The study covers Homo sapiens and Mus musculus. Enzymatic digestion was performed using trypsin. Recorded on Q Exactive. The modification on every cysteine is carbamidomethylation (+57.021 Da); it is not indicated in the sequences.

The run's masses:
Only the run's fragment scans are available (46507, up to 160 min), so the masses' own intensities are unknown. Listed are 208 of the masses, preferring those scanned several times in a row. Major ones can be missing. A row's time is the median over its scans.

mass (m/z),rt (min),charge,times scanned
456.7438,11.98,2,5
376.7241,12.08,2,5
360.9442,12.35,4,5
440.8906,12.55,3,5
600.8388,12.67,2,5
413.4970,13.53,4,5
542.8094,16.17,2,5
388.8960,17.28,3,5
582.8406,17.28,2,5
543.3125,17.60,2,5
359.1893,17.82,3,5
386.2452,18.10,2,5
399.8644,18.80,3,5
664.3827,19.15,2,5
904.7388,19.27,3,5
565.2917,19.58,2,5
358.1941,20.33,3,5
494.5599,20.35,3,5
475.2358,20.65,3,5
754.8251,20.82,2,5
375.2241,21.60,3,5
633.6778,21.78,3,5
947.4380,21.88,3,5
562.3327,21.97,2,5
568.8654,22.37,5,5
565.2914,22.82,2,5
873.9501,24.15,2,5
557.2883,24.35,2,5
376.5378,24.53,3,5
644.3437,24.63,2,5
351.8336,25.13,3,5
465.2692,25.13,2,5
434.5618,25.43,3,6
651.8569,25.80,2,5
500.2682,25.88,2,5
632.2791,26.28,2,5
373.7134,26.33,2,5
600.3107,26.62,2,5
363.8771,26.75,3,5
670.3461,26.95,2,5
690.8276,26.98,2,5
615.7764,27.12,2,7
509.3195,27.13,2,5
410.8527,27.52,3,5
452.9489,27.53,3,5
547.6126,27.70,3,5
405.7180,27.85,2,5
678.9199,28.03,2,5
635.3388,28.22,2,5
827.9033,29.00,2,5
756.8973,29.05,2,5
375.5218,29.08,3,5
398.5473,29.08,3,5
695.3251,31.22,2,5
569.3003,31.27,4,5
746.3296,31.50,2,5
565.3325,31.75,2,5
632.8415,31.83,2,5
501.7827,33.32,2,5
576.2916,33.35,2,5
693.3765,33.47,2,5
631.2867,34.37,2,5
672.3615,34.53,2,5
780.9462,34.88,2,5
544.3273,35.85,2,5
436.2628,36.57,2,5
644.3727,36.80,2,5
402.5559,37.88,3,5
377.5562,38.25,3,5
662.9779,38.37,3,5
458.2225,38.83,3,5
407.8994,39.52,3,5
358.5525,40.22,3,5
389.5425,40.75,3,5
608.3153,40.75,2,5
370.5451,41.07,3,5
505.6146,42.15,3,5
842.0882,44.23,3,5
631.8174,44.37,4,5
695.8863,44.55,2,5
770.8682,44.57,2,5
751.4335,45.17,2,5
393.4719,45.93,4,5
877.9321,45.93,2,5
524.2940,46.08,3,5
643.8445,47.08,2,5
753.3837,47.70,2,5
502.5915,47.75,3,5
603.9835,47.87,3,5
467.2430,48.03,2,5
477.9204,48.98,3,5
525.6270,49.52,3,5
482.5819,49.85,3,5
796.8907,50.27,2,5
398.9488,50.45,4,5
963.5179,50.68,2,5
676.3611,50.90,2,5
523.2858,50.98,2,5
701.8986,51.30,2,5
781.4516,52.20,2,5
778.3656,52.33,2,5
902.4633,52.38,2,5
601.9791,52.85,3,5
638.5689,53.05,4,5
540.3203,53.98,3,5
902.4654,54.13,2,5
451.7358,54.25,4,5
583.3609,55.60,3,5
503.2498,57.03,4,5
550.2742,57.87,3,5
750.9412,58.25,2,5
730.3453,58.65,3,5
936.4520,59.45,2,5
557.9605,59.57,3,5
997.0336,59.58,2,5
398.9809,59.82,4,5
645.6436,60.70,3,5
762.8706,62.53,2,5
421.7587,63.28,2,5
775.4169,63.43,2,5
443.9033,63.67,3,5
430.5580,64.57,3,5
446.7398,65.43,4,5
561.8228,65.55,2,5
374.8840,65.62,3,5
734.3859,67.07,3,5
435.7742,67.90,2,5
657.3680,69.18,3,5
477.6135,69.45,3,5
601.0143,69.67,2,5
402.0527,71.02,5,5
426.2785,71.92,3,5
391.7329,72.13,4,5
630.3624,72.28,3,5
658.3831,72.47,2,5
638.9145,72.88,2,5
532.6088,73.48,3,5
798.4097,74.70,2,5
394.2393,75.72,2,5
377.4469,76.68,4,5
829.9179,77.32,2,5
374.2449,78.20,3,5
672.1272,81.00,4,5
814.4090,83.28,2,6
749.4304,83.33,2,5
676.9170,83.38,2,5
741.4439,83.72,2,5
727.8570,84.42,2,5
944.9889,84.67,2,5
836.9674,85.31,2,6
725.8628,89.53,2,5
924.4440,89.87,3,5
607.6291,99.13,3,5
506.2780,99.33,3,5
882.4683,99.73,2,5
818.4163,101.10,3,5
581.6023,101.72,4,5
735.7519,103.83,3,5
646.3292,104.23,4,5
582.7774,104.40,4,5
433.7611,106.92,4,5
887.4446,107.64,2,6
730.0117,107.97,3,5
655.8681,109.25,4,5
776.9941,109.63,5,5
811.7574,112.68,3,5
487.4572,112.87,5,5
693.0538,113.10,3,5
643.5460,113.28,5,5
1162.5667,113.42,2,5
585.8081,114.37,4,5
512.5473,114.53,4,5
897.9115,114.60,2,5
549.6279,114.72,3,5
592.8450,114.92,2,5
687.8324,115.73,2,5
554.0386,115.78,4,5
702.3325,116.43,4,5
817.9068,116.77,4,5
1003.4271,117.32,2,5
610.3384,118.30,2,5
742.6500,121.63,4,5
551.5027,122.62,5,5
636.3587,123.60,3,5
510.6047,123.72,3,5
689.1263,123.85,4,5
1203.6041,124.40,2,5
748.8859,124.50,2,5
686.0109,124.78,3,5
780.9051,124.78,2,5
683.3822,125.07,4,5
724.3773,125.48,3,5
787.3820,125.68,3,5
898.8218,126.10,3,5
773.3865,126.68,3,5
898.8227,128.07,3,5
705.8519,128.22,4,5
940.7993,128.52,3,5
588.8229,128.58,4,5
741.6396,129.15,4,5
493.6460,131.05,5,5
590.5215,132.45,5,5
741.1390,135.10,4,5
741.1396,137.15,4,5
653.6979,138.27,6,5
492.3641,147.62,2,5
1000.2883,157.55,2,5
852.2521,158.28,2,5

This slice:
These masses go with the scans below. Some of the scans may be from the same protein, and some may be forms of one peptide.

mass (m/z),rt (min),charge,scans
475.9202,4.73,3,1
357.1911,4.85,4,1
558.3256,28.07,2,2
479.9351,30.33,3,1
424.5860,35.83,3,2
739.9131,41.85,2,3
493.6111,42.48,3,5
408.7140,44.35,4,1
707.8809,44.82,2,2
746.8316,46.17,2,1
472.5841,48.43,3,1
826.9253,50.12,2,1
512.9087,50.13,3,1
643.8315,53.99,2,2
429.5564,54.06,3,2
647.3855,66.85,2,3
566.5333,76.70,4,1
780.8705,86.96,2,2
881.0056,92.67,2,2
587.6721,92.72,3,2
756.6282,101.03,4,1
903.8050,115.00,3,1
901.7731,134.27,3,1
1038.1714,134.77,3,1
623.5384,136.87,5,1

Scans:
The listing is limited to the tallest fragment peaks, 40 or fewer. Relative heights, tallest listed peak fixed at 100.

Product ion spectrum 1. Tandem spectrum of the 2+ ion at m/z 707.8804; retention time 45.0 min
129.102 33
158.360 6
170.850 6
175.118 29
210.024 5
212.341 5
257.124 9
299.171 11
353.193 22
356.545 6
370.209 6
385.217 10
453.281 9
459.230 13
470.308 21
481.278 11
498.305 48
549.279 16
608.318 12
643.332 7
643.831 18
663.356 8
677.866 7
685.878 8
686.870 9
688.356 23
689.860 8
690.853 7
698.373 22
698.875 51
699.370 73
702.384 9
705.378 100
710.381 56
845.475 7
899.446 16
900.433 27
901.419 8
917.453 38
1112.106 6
Explained peaks: 175.118 (y1), 705.378 (y6), 353.193 (y6++), 917.453 (y8), 459.230 (y8++), 608.318 (y11++), 643.831 (y12++), 385.217 (b4), 498.305 (b5), 710.381 (b7), 688.356 (y6-NH3), 899.446 (y8-H2O), 900.433 (y8-NH3), 481.278 (b5-NH3), 470.308 (a5), 698.875 (precursor-H2O++), 699.370 (precursor-NH3++), 257.124 (ANA internal), 299.171 (NAI internal), 370.209 (ANAI internal)
Best hit: KANAIPDGPRGYR
P(correct): 99%
Other candidates: none
Protein: Tyrosine--tRNA ligase, mitochondrial (YARS2, Q9Y2Z4)

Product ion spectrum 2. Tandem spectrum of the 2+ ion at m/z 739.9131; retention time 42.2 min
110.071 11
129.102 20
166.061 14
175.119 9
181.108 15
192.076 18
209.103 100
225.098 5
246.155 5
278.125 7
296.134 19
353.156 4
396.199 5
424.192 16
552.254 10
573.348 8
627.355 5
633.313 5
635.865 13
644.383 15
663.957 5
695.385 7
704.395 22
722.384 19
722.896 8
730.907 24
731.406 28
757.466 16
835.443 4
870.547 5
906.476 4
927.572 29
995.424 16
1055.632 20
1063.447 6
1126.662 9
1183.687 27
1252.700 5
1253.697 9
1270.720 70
Explained peaks: 175.119 (y1), 246.155 (y2), 573.348 (y5), 644.383 (y6), 757.466 (y7), 870.547 (y8), 927.572 (y9), 1055.632 (y10), 1126.662 (y11), 1183.687 (y12), 1270.720 (y13), 635.865 (y13++), 704.395 (y14++), 209.103 (b2), 296.134 (b3), 353.156 (b4), 424.192 (b5), 552.254 (b6), 835.443 (b9), 906.476 (b10), 627.355 (y6-NH3), 1252.700 (y13-H2O), 1253.697 (y13-NH3), 695.385 (y14-H2O++), 278.125 (b3-H2O), 181.108 (a2), 396.199 (a5), 730.907 (precursor-H2O++), 731.406 (precursor-NH3++), 225.098 (HS internal), 110.071 (Imm-H)
Best hit: AHSGAQGLLAAQKAR
P(correct): 99%
Other candidates: none
Protein: Tyrosine--tRNA ligase, mitochondrial (YARS2, Q9Y2Z4)

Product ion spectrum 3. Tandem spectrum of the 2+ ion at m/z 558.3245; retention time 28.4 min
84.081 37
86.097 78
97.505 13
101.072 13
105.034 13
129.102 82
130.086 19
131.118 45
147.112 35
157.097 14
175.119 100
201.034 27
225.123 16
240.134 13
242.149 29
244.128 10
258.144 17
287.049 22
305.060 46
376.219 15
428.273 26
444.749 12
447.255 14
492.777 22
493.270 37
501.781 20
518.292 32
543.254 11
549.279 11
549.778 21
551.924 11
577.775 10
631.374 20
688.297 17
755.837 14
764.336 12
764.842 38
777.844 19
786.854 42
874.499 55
Explained peaks: 147.112 (y1), 376.219 (y3), 447.255 (y4), 518.292 (y5), 631.374 (y6), 874.499 (y8), 501.781 (y9++), 242.149 (b2), 129.102 (y1-H2O), 130.086 (y1-NH3), 258.144 (y2-NH3), 492.777 (y9-H2O++), 493.270 (y9-NH3++), 225.123 (b2-NH3), 244.128 (AAT internal), 84.081 (Imm-K-NH3), 86.097 (Imm-L/I), 101.072 (Imm-Q)
Best hit: LQDKLAATQK
P(correct): 99%
Other candidates: none
Protein: Mitoregulin (MTLN, Q8NCU8)

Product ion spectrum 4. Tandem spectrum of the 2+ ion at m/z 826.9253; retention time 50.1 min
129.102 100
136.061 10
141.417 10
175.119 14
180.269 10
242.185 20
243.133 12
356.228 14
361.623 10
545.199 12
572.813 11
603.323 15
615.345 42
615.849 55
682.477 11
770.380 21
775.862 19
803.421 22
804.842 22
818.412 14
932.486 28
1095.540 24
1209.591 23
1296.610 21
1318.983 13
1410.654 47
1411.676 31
Explained peaks: 175.119 (y1), 603.323 (y5), 803.421 (y7), 932.486 (y8), 1095.540 (y9), 1209.591 (y10), 1296.610 (y11), 1410.654 (y12), 242.185 (b2), 356.228 (b3)
Best hit: LKNSNYESIQQTAR picked at isotope +1
P(correct): 99%
Other candidates: none
Protein: Protein phosphatase PTC7 homolog (PPTC7, Q8NI37)

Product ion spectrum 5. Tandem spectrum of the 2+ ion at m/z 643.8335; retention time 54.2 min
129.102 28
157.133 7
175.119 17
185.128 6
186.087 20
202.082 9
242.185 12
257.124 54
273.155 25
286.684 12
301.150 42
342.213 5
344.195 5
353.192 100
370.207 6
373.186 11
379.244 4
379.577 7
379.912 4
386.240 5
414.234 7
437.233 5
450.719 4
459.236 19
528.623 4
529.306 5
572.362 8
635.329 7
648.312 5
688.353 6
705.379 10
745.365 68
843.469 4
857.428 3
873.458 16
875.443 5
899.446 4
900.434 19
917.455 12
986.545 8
Relative to scan 1, this peptide measures about 128.09 Da lighter. The peaks in common include that scan's y1, y6, y6++, y8 and y8++. Shifted by that mass: that scan's b4 to 257.124 (b3 here), b5 to 370.207 (b4 here).
Explained peaks: 175.119 (y1), 705.379 (y6), 353.192 (y6++), 917.455 (y8), 459.236 (y8++), 186.087 (b2), 257.124 (b3), 370.207 (b4), 688.353 (y6-NH3), 899.446 (y8-H2O), 900.434 (y8-NH3), 450.719 (y8-NH3++), 875.443 (b9-NH3), 342.213 (a4), 157.133 (AI-CO internal), 185.128 (AI internal)
Best hit: ANAIPDGPRGYR
P(correct): 90%
Other candidates: none
Protein: Tyrosine--tRNA ligase, mitochondrial (YARS2, Q9Y2Z4)
Probable co-eluting peptide: SGGVIKPPAMSSR (2+, m/z 643.85): 202.082 (b3), 301.150 (b4), 414.234 (b5), 648.312 (y6), 745.365 (y7), 873.458 (y8), 986.545 (y9)

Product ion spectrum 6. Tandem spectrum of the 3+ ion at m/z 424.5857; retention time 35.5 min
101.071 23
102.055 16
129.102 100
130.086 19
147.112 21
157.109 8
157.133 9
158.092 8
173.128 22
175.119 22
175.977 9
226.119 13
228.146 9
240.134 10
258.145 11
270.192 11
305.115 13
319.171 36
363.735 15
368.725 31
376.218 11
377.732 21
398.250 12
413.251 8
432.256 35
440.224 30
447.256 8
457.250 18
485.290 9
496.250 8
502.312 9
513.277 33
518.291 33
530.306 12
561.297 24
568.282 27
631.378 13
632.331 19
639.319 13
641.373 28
Against scan 3, the neutral mass is about 156.10 Da heavier. Recurring here: that scan's y1, y3, y4, y5 and y6. Moved by the same mass: scan 3's b2 to 398.250 (b3 here).
Explained peaks: 147.112 (y1), 376.218 (y3), 447.256 (y4), 518.291 (y5), 631.378 (y6), 270.192 (b2), 398.250 (b3), 513.277 (b4), 641.373 (b5), 377.732 (b6++), 413.251 (b7++), 129.102 (y1-H2O), 130.086 (y1-NH3), 258.145 (y2-NH3), 496.250 (b4-NH3), 368.725 (b6-H2O++), 101.071 (Imm-Q)
Best hit: RLQDKLAATQK
P(correct): 99%
Other candidates: none
Protein: Mitoregulin (MTLN, Q8NCU8)
Probable co-eluting peptide: RAPDQAAEIGSR (3+, m/z 424.22): 175.119 (y1), 228.146 (b2), 319.171 (y3), 432.256 (y4), 440.224 (b4), 561.297 (y5), 568.282 (b5), 632.331 (y6), 639.319 (b6)

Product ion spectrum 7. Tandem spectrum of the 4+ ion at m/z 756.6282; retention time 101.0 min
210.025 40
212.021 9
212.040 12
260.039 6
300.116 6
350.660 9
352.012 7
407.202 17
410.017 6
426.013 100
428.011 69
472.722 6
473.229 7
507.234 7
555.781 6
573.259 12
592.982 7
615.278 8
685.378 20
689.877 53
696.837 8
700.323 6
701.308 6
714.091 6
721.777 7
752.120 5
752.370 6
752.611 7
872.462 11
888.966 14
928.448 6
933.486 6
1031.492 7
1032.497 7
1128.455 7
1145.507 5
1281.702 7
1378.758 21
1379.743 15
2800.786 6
Explained peaks: 685.378 (y5), 1281.702 (y10), 1378.758 (y11), 689.877 (y11++), 888.966 (y15++), 592.982 (y15+++), 700.323 (b6), 350.660 (b6++), 407.202 (b7++), 472.722 (b8++), 1031.492 (b9), 1145.507 (b10), 573.259 (b10++), 507.234 (b9-H2O++), 615.278 (b11-NH3++), 752.120 (precursor-NH3++++), 752.370 (precursor-NH3++++ isotope), 1032.497 (b9 isotope)
Best hit: SFRGHDLMSNTPDSVPPEELKPYHIR picked at isotope +1
P(correct): 90%
Other candidates: none
Protein: Aspartate--tRNA ligase, mitochondrial (DARS2, Q6PI48)

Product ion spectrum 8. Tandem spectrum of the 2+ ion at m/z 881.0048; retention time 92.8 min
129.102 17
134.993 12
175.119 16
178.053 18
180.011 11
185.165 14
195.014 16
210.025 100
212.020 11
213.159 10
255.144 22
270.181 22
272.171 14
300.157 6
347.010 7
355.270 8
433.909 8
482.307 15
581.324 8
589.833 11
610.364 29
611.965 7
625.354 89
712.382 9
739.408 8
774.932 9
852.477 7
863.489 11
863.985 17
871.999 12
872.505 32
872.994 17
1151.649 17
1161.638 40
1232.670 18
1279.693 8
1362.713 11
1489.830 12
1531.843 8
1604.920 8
Explained peaks: 175.119 (y1), 272.171 (y2), 482.307 (y4), 610.364 (y5), 739.408 (y6), 589.833 (y10++), 625.354 (y11++), 774.932 (y14++), 213.159 (b2), 270.181 (b3), 1151.649 (b11), 1279.693 (b12), 1489.830 (b14), 255.144 (y2-NH3), 1161.638 (y10-NH3), 581.324 (y10-NH3++), 1232.670 (y11-NH3), 185.165 (a2), 871.999 (precursor-H2O++), 300.157 (GLE internal)
Best hit: LVGLEAPSVREQPLPR
P(correct): 99%
Other candidates: none
Protein: Retinol dehydrogenase 13 (RDH13, Q8NBN7)

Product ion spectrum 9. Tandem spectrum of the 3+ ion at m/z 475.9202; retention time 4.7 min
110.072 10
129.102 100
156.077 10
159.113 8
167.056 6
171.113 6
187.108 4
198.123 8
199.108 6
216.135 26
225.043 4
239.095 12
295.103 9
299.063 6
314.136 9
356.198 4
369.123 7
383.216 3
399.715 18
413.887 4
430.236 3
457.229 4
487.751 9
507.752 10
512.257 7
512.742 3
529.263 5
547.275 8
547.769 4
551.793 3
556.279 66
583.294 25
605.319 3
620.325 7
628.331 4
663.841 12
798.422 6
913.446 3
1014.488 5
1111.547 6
Explained peaks: 156.077 (y1), 383.216 (y3), 512.257 (y4), 583.294 (y5), 356.198 (y6++), 798.422 (y7), 399.715 (y7++), 913.446 (y8), 457.229 (y8++), 1014.488 (y9), 507.752 (y9++), 1111.547 (y10), 556.279 (y10++), 620.325 (y11++), 413.887 (y11+++), 663.841 (y12++), 187.108 (b2), 628.331 (b6), 547.275 (y10-H2O++), 547.769 (y10-NH3++), 159.113 (a2), 171.113 (PT-CO internal), 198.123 (SK-H2O internal), 199.108 (PT internal), 216.135 (SK internal), 314.136 (PTD internal), 529.263 (PTDSK internal), 110.072 (Imm-H)
Best hit: VSKPTDSKAERAH
P(correct): 99%
Other candidates: none
Protein: Aspartate--tRNA ligase, mitochondrial (DARS2, Q6PI48)

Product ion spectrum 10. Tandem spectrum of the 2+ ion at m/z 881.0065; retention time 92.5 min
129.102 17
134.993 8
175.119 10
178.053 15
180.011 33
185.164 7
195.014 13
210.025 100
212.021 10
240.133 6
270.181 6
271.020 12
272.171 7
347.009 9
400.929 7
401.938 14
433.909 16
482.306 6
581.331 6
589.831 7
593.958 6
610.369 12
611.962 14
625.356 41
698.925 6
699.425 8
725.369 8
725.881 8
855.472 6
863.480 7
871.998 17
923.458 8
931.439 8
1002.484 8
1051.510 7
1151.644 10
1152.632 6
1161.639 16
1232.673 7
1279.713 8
Same precursor as scan 8 and at about the same time. The peaks in common include scan 8's b11, b12, y1, y2, y4, y5, y10++ and y11++.
Explained peaks: 175.119 (y1), 272.171 (y2), 482.306 (y4), 610.369 (y5), 589.831 (y10++), 625.356 (y11++), 270.181 (b3), 1151.644 (b11), 1279.713 (b12), 1161.639 (y10-NH3), 581.331 (y10-NH3++), 1232.673 (y11-NH3), 185.164 (a2), 871.998 (precursor-H2O++)
Best hit: LVGLEAPSVREQPLPR
P(correct): 90%
Other candidates: none
Protein: Retinol dehydrogenase 13 (RDH13, Q8NBN7)

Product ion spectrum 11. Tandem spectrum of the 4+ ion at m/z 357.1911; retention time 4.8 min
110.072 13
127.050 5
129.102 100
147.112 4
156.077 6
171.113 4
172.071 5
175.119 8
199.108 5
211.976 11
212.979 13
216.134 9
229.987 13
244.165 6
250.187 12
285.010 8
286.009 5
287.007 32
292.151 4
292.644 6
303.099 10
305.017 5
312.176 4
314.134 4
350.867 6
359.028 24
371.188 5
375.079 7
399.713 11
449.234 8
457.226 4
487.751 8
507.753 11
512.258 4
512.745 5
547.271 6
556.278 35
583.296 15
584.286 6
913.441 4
Same neutral mass as scan 9, at another charge and at about the same time. Recurring here: that scan's y1, y4, y5, y7++, y8, y8++, y9++ and y10++.
Explained peaks: 156.077 (y1), 512.258 (y4), 583.296 (y5), 292.151 (y5++), 399.713 (y7++), 913.441 (y8), 457.226 (y8++), 507.753 (y9++), 556.278 (y10++), 371.188 (y10+++), 547.271 (y10-H2O++), 449.234 (b9-NH3++), 314.134 (PTD internal), 110.072 (Imm-H)
Best hit: VSKPTDSKAERAH
P(correct): 99%
Other candidates: none
Protein: Aspartate--tRNA ligase, mitochondrial (DARS2, Q6PI48)

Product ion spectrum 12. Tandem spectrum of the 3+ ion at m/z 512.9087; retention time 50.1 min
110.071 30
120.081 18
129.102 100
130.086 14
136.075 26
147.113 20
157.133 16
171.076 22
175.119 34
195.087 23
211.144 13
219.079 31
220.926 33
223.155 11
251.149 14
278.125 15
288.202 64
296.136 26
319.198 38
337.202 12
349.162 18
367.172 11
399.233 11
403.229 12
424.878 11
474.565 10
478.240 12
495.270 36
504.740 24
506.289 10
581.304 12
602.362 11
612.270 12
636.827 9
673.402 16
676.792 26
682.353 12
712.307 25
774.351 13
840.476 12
Explained peaks: 175.119 (y1), 288.202 (y2), 403.229 (y3), 602.362 (y5), 673.402 (y6), 337.202 (y6++), 581.304 (y10++), 474.565 (y12+++), 219.079 (a2)
Best hit: DMEKCEAAAKDIR
P(correct): 99%
Other candidates: none
Protein: Retinol dehydrogenase 13 (RDH13, Q8NBN7)

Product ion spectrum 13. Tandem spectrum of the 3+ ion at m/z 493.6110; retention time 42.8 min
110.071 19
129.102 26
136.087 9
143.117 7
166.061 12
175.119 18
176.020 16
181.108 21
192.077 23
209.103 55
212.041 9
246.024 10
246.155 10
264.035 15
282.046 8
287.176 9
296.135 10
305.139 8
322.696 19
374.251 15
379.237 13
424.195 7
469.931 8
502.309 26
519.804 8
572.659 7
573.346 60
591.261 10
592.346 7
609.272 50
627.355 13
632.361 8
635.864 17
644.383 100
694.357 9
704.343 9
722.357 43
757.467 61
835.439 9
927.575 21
Same neutral mass as scan 2, in a different charge state. Recurring here: scan 2's b9, y1, y2, y5, y6, y7, y9 and y13++.
Explained peaks: 175.119 (y1), 246.155 (y2), 374.251 (y3), 502.309 (y4), 573.346 (y5), 287.176 (y5++), 644.383 (y6), 322.696 (y6++), 757.467 (y7), 379.237 (y7++), 927.575 (y9), 592.346 (y12++), 635.864 (y13++), 469.931 (y14+++), 209.103 (b2), 296.135 (b3), 424.195 (b5), 609.272 (b7), 305.139 (b7++), 722.357 (b8), 835.439 (b9), 627.355 (y6-NH3), 519.804 (y10-NH3++), 591.261 (b7-H2O), 704.343 (b8-H2O), 181.108 (a2), 694.357 (a8), 110.071 (Imm-H)
Best hit: AHSGAQGLLAAQKAR
P(correct): 99%
Other candidates: none
Protein: Tyrosine--tRNA ligase, mitochondrial (YARS2, Q9Y2Z4)

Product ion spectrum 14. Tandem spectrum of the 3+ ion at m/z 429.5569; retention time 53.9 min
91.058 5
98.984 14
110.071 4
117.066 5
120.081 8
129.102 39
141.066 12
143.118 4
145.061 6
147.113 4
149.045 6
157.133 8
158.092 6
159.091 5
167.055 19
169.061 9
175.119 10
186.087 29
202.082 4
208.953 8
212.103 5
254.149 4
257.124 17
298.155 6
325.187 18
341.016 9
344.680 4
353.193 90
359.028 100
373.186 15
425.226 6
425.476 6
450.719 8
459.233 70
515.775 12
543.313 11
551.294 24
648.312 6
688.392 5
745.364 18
The same neutral mass as scan 5, at another charge and at about the same time. Shared peaks include scan 5's b2, b3, y1, y6++ and y8++.
Explained peaks: 175.119 (y1), 353.193 (y6++), 459.233 (y8++), 515.775 (y9++), 186.087 (b2), 257.124 (b3), 344.680 (y6-NH3++), 450.719 (y8-NH3++), 169.061 (b2-NH3), 158.092 (a2)
Best hit: ANAIPDGPRGYR
P(correct): 98%
Other candidates: none
Protein: Tyrosine--tRNA ligase, mitochondrial (YARS2, Q9Y2Z4)

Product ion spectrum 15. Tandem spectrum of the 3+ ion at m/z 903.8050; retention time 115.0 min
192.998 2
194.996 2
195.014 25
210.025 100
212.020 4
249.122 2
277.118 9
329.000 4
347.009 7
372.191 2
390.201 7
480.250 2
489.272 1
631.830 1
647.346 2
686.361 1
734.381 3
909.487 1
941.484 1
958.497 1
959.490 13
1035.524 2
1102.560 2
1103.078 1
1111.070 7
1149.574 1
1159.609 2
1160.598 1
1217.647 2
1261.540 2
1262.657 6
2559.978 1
Explained peaks: 647.346 (y5), 734.381 (y6), 959.490 (y8), 480.250 (y8++), 1159.609 (y10), 1111.070 (y19++), 1160.598 (y20++), 277.118 (b2), 390.201 (b3), 489.272 (b4), 958.497 (b8), 1102.560 (y19-NH3++), 372.191 (b3-H2O), 249.122 (a2)
Best hit: EFLVPSREPGKFYSLPQSPQQFK
P(correct): 90%
Other candidates: none
Protein: Aspartate--tRNA ligase, mitochondrial (DARS2, Q6PI48)

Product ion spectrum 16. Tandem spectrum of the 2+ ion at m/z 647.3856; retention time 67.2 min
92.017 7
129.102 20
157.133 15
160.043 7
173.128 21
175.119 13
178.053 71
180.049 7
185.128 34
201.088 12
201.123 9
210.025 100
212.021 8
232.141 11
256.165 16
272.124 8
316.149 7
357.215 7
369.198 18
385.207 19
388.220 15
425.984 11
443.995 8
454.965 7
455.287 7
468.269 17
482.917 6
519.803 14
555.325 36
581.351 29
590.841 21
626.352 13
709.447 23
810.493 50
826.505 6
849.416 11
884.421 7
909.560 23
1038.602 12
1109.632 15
Explained peaks: 175.119 (y1), 232.141 (y2), 369.198 (y3), 468.269 (y4), 581.351 (y5), 709.447 (y6), 810.493 (y7), 909.560 (y8), 455.287 (y8++), 1038.602 (y9), 519.803 (y9++), 1109.632 (y10), 555.325 (y10++), 590.841 (y11++), 185.128 (b2), 256.165 (b3), 385.207 (b4), 357.215 (b7++), 826.505 (b8), 157.133 (a2), 173.128 (VT-CO internal), 201.088 (AE internal), 201.123 (VT internal), 272.124 (AAE internal)
Best hit: LAAEVTKLVHGR
P(correct): 99%
Other candidates: none
Protein: Tyrosine--tRNA ligase, mitochondrial (YARS2, Q9Y2Z4)

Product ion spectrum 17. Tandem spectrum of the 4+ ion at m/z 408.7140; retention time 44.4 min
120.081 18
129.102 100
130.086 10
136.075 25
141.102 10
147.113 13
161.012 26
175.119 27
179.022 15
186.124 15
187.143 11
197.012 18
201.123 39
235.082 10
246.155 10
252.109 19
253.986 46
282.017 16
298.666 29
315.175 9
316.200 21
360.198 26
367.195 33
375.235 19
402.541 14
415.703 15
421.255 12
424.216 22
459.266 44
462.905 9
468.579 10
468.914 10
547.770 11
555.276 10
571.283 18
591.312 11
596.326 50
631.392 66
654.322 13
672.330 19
Explained peaks: 175.119 (y1), 246.155 (y2), 360.198 (y3), 459.266 (y4), 596.326 (y5), 298.666 (y5++), 367.195 (y6++), 424.216 (y7++), 468.579 (y12+++), 571.283 (b5), 672.330 (b6), 415.703 (y7-NH3++), 654.322 (b6-H2O), 201.123 (a2), 252.109 (NH internal), 468.914 (y12+++ isotope)
Best hit: DIRGETLNHHVNAR
P(correct): 99%
Other candidates: none
Protein: Retinol dehydrogenase 13 (RDH13, Q8NBN7)

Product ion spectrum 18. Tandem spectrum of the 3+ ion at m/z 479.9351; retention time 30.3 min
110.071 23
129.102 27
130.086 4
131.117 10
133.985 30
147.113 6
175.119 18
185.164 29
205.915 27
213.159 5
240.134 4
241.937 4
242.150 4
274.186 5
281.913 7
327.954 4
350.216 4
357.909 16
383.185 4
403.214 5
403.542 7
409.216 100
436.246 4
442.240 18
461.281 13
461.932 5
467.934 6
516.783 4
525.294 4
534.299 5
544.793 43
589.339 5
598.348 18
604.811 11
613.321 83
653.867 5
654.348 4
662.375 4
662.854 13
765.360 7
Explained peaks: 175.119 (y1), 461.281 (y4), 544.793 (y10++), 613.321 (y11++), 409.216 (y11+++), 662.854 (y12++), 442.240 (y12+++), 213.159 (b2), 350.216 (b3), 604.811 (y11-NH3++), 654.348 (y12-NH3++), 185.164 (a2), 110.071 (Imm-H)
Best hit: LVHGREGLDSAKR
P(correct): 90%
Other candidates: none
Protein: Tyrosine--tRNA ligase, mitochondrial (YARS2, Q9Y2Z4)

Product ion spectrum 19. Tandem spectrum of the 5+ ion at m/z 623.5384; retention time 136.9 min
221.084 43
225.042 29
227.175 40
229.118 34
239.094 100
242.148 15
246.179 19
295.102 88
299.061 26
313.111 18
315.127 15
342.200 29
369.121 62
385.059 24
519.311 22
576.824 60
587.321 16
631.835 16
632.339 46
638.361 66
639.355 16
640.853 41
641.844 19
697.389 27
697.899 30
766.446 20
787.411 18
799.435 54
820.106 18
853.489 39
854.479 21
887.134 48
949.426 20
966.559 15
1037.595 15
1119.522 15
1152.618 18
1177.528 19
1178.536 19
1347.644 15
Explained peaks: 246.179 (y2), 638.361 (y6), 766.446 (y7), 853.489 (y8), 966.559 (y9), 1037.595 (y10), 519.311 (y10++), 1152.618 (y11), 576.824 (y11++), 640.853 (y12++), 697.389 (y13++), 799.435 (y15++), 887.134 (y24+++), 227.175 (b2), 342.200 (b3), 587.321 (b10++), 787.411 (b14++), 631.835 (y12-H2O++), 632.339 (y12-NH3++), 229.118 (ID internal), 242.148 (LQ internal), 315.127 (QDA internal)
Best hit: IIDISDVFRNTEIGFLQDALSKPHGTVK
P(correct): 99%
Other candidates: none
Protein: Aspartate--tRNA ligase, mitochondrial (DARS2, Q6PI48)

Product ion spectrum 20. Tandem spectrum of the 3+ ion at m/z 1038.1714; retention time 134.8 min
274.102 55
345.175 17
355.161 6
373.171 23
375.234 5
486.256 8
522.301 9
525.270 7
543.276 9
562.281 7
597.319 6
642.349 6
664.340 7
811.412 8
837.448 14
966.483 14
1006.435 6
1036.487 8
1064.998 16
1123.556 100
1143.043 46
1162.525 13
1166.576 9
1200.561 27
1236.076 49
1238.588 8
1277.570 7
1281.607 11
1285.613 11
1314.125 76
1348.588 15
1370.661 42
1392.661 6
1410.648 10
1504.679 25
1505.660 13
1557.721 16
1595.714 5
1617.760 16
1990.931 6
Explained peaks: 664.340 (y6), 811.412 (y7), 1123.556 (y10), 562.281 (y10++), 1238.588 (y11), 1557.721 (y14), 1036.487 (y18++), 1064.998 (y19++), 1143.043 (y21++), 1200.561 (y22++), 1236.076 (y23++), 1285.613 (y24++), 1314.125 (y25++), 1370.661 (y26++), 274.102 (b3), 373.171 (b4), 486.256 (b5), 543.276 (b6), 642.349 (b7), 355.161 (b4-H2O), 525.270 (b6-H2O), 966.483 (b11-H2O), 345.175 (a4)
Best hit: SADVLGVADGVGGWRDYGVDPSQFSGTLMR
P(correct): 90%
Other candidates: none
Protein: Protein phosphatase PTC7 homolog (PPTC7, Q8NI37)

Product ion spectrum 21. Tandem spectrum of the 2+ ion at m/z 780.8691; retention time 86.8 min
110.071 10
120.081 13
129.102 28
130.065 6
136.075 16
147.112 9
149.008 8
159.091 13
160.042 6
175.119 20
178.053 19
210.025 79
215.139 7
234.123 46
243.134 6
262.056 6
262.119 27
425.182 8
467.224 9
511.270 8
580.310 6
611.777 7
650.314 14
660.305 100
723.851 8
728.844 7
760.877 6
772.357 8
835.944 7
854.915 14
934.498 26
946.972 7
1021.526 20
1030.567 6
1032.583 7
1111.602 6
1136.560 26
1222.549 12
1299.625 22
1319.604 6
Explained peaks: 175.119 (y1), 467.224 (y3), 580.310 (y4), 934.498 (y7), 1021.526 (y8), 511.270 (y8++), 1136.560 (y9), 1299.625 (y10), 650.314 (y10++), 723.851 (y11++), 262.119 (b2), 425.182 (b3), 234.123 (a2), 772.357 (precursor-NH3++), 120.081 (Imm-F), 136.075 (Imm-Y)
Best hit: NFYDSPEKIYER
P(correct): 99%
Other candidates: none
Protein: NADH dehydrogenase [ubiquinone] 1 beta subcomplex subunit 5, mitochondrial (NDUFB5, O43674)

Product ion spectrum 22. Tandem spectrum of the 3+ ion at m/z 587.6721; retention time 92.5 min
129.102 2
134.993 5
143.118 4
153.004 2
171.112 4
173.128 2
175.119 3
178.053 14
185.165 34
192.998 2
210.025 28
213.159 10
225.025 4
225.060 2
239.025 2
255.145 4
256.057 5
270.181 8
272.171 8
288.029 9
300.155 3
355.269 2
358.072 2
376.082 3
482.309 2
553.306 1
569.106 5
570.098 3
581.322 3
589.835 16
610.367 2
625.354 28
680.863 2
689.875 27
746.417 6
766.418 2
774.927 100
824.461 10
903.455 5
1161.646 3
The same neutral mass as scan 8, at another charge and at about the same time. The peaks in common include scan 8's b3, y1, y2, y4, y5, y10++, y11++ and y14++.
Explained peaks: 175.119 (y1), 272.171 (y2), 482.309 (y4), 610.367 (y5), 589.835 (y10++), 625.354 (y11++), 689.875 (y12++), 746.417 (y13++), 774.927 (y14++), 824.461 (y15++), 213.159 (b2), 270.181 (b3), 255.145 (y2-NH3), 1161.646 (y10-NH3), 581.322 (y10-NH3++), 680.863 (y12-H2O++), 766.418 (y14-NH3++), 185.165 (a2), 143.118 (GL-CO internal), 171.112 (GL internal), 300.155 (GLE internal)
Best hit: LVGLEAPSVREQPLPR
P(correct): 99%
Other candidates: none
Protein: Retinol dehydrogenase 13 (RDH13, Q8NBN7)

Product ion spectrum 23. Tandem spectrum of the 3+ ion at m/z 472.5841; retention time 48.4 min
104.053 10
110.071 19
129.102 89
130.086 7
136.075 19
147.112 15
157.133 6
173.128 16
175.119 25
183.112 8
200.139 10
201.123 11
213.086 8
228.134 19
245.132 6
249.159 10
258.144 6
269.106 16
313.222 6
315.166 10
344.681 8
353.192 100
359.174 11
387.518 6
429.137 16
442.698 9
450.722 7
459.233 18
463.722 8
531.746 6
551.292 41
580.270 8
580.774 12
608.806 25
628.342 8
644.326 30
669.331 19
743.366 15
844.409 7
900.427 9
Relative to scan 1, this peptide measures about 0.98 Da heavier. The peaks in common include that scan's y1, y6++ and y8++. Shifted by that mass, divided by the ion's charge: scan 1's y11++ to 608.806, y12++ to 644.326.
Explained peaks: 175.119 (y1), 353.192 (y6++), 459.233 (y8++), 551.292 (y10++), 608.806 (y11++), 644.326 (y12++), 200.139 (b2), 315.166 (b3), 344.681 (y6-NH3++), 900.427 (y8-NH3), 450.722 (y8-NH3++), 183.112 (b2-NH3), 213.086 (PD internal), 136.075 (Imm-Y)
Best hit: KAN[Deamidated]AIPDGPRGYR
P(correct): 99%
Other candidates: none
Protein: Tyrosine--tRNA ligase, mitochondrial (YARS2, Q9Y2Z4)

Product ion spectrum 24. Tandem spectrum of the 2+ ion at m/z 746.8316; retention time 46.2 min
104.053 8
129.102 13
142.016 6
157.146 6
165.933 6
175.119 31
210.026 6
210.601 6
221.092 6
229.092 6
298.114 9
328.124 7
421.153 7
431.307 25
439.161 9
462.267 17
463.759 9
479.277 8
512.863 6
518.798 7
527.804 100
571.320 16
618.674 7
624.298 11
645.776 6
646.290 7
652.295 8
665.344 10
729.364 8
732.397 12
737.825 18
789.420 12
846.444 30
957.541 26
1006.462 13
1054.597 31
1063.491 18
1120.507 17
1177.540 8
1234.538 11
Explained peaks: none
Best hit: no reliable match

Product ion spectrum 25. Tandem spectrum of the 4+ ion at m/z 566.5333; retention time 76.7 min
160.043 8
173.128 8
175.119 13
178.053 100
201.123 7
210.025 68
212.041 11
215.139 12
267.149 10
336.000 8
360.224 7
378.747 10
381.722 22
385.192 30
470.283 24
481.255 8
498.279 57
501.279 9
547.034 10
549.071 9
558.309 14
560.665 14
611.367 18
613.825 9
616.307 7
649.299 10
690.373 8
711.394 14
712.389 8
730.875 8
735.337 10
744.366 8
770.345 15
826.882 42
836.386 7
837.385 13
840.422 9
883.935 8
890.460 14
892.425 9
Explained peaks: 360.224 (y4), 649.299 (y6), 770.345 (y13++), 826.882 (y14++), 385.192 (b4), 498.279 (b5), 611.367 (b6), 613.825 (b11++), 201.123 (y2-NH3), 481.255 (b5-NH3), 470.283 (a5)
Best hit: RGGNIILACRDMEKCEAAAK
P(correct): 90%
Other candidates: none
Protein: Retinol dehydrogenase 13 (RDH13, Q8NBN7)

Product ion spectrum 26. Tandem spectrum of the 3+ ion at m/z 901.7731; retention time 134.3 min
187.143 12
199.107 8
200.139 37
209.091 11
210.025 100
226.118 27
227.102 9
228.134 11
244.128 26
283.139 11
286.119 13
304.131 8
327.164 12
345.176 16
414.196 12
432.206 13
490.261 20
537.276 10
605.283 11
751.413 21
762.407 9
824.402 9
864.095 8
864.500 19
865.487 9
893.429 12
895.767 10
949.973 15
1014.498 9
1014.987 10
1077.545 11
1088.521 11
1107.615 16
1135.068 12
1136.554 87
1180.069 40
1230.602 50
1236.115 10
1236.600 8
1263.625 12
Explained peaks: 490.261 (y4), 605.283 (y5), 893.429 (y14++), 949.973 (y15++), 1014.498 (y16++), 1136.554 (y18++), 1180.069 (y19++), 1230.602 (y20++), 244.128 (b2), 345.176 (b3), 432.206 (b4), 226.118 (b2-H2O), 227.102 (b2-NH3), 327.164 (b3-H2O), 414.196 (b4-H2O), 895.767 (precursor-H2O+++)
Best hit: DKTSPFELYQFFVRQPDDSVER
P(correct): 90%
Other candidates: none
Protein: Tyrosine--tRNA ligase, mitochondrial (YARS2, Q9Y2Z4)
Probable co-eluting peptide: MTAMDNASKNASEMIDKLTLTFNR (3+, m/z 901.44): 304.131 (b3), 537.276 (y4), 751.413 (y6), 1107.615 (y9)

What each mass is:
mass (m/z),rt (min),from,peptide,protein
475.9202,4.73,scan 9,VSKPTDSKAERAH,DARS2
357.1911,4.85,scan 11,VSKPTDSKAERAH,DARS2
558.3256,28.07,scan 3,LQDKLAATQK,MTLN
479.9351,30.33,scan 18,LVHGREGLDSAKR,YARS2
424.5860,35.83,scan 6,RLQDKLAATQK,MTLN
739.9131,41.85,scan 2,AHSGAQGLLAAQKAR,YARS2
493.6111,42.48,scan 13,AHSGAQGLLAAQKAR,YARS2
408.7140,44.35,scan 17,DIRGETLNHHVNAR,RDH13
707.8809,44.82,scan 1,KANAIPDGPRGYR,YARS2
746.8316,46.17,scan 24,no label,-
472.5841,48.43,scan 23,KAN[Deamidated]AIPDGPRGYR,YARS2
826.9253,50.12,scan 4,LKNSNYESIQQTAR picked at isotope +1,PPTC7
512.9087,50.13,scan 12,DMEKCEAAAKDIR,RDH13
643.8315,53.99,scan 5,ANAIPDGPRGYR,YARS2
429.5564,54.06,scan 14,ANAIPDGPRGYR,YARS2
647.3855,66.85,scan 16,LAAEVTKLVHGR,YARS2
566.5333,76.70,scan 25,RGGNIILACRDMEKCEAAAK,RDH13
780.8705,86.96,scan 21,NFYDSPEKIYER,NDUFB5
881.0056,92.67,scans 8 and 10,LVGLEAPSVREQPLPR,RDH13
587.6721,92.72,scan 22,LVGLEAPSVREQPLPR,RDH13
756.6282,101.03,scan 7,SFRGHDLMSNTPDSVPPEELKPYHIR picked at isotope +1,DARS2
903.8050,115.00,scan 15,EFLVPSREPGKFYSLPQSPQQFK,DARS2
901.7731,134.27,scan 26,DKTSPFELYQFFVRQPDDSVER,YARS2
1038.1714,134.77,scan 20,SADVLGVADGVGGWRDYGVDPSQFSGTLMR,PPTC7
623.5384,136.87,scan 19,IIDISDVFRNTEIGFLQDALSKPHGTVK,DARS2

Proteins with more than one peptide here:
- Scans 1, 2, 5, 13, 14, 16, 18, 23 and 26: 6 peptides of Tyrosine--tRNA ligase, mitochondrial (YARS2, Q9Y2Z4). These scans cover residues 31-45, 295-316, 349-368 and 415-427 of its 477 residues.
- Scans 3 and 6: 2 peptides of Mitoregulin (MTLN, Q8NCU8). These scans cover residues 41-51 of its 56 residues.
- Scans 4 and 20: 2 peptides of Protein phosphatase PTC7 homolog (PPTC7, Q8NI37). These scans cover residues 70-99 and 241-254 of its 304 residues.
- Scans 7, 9, 11, 15 and 19: 4 peptides of Aspartate--tRNA ligase, mitochondrial (DARS2, Q6PI48). These scans cover residues 225-247, 341-368 and 607-645 of its 645 residues.
- Scans 8, 10, 12, 17, 22 and 25: 4 peptides of Retinol dehydrogenase 13 (RDH13, Q8NBN7). These scans cover residues 61-94 and 316-331 of its 331 residues.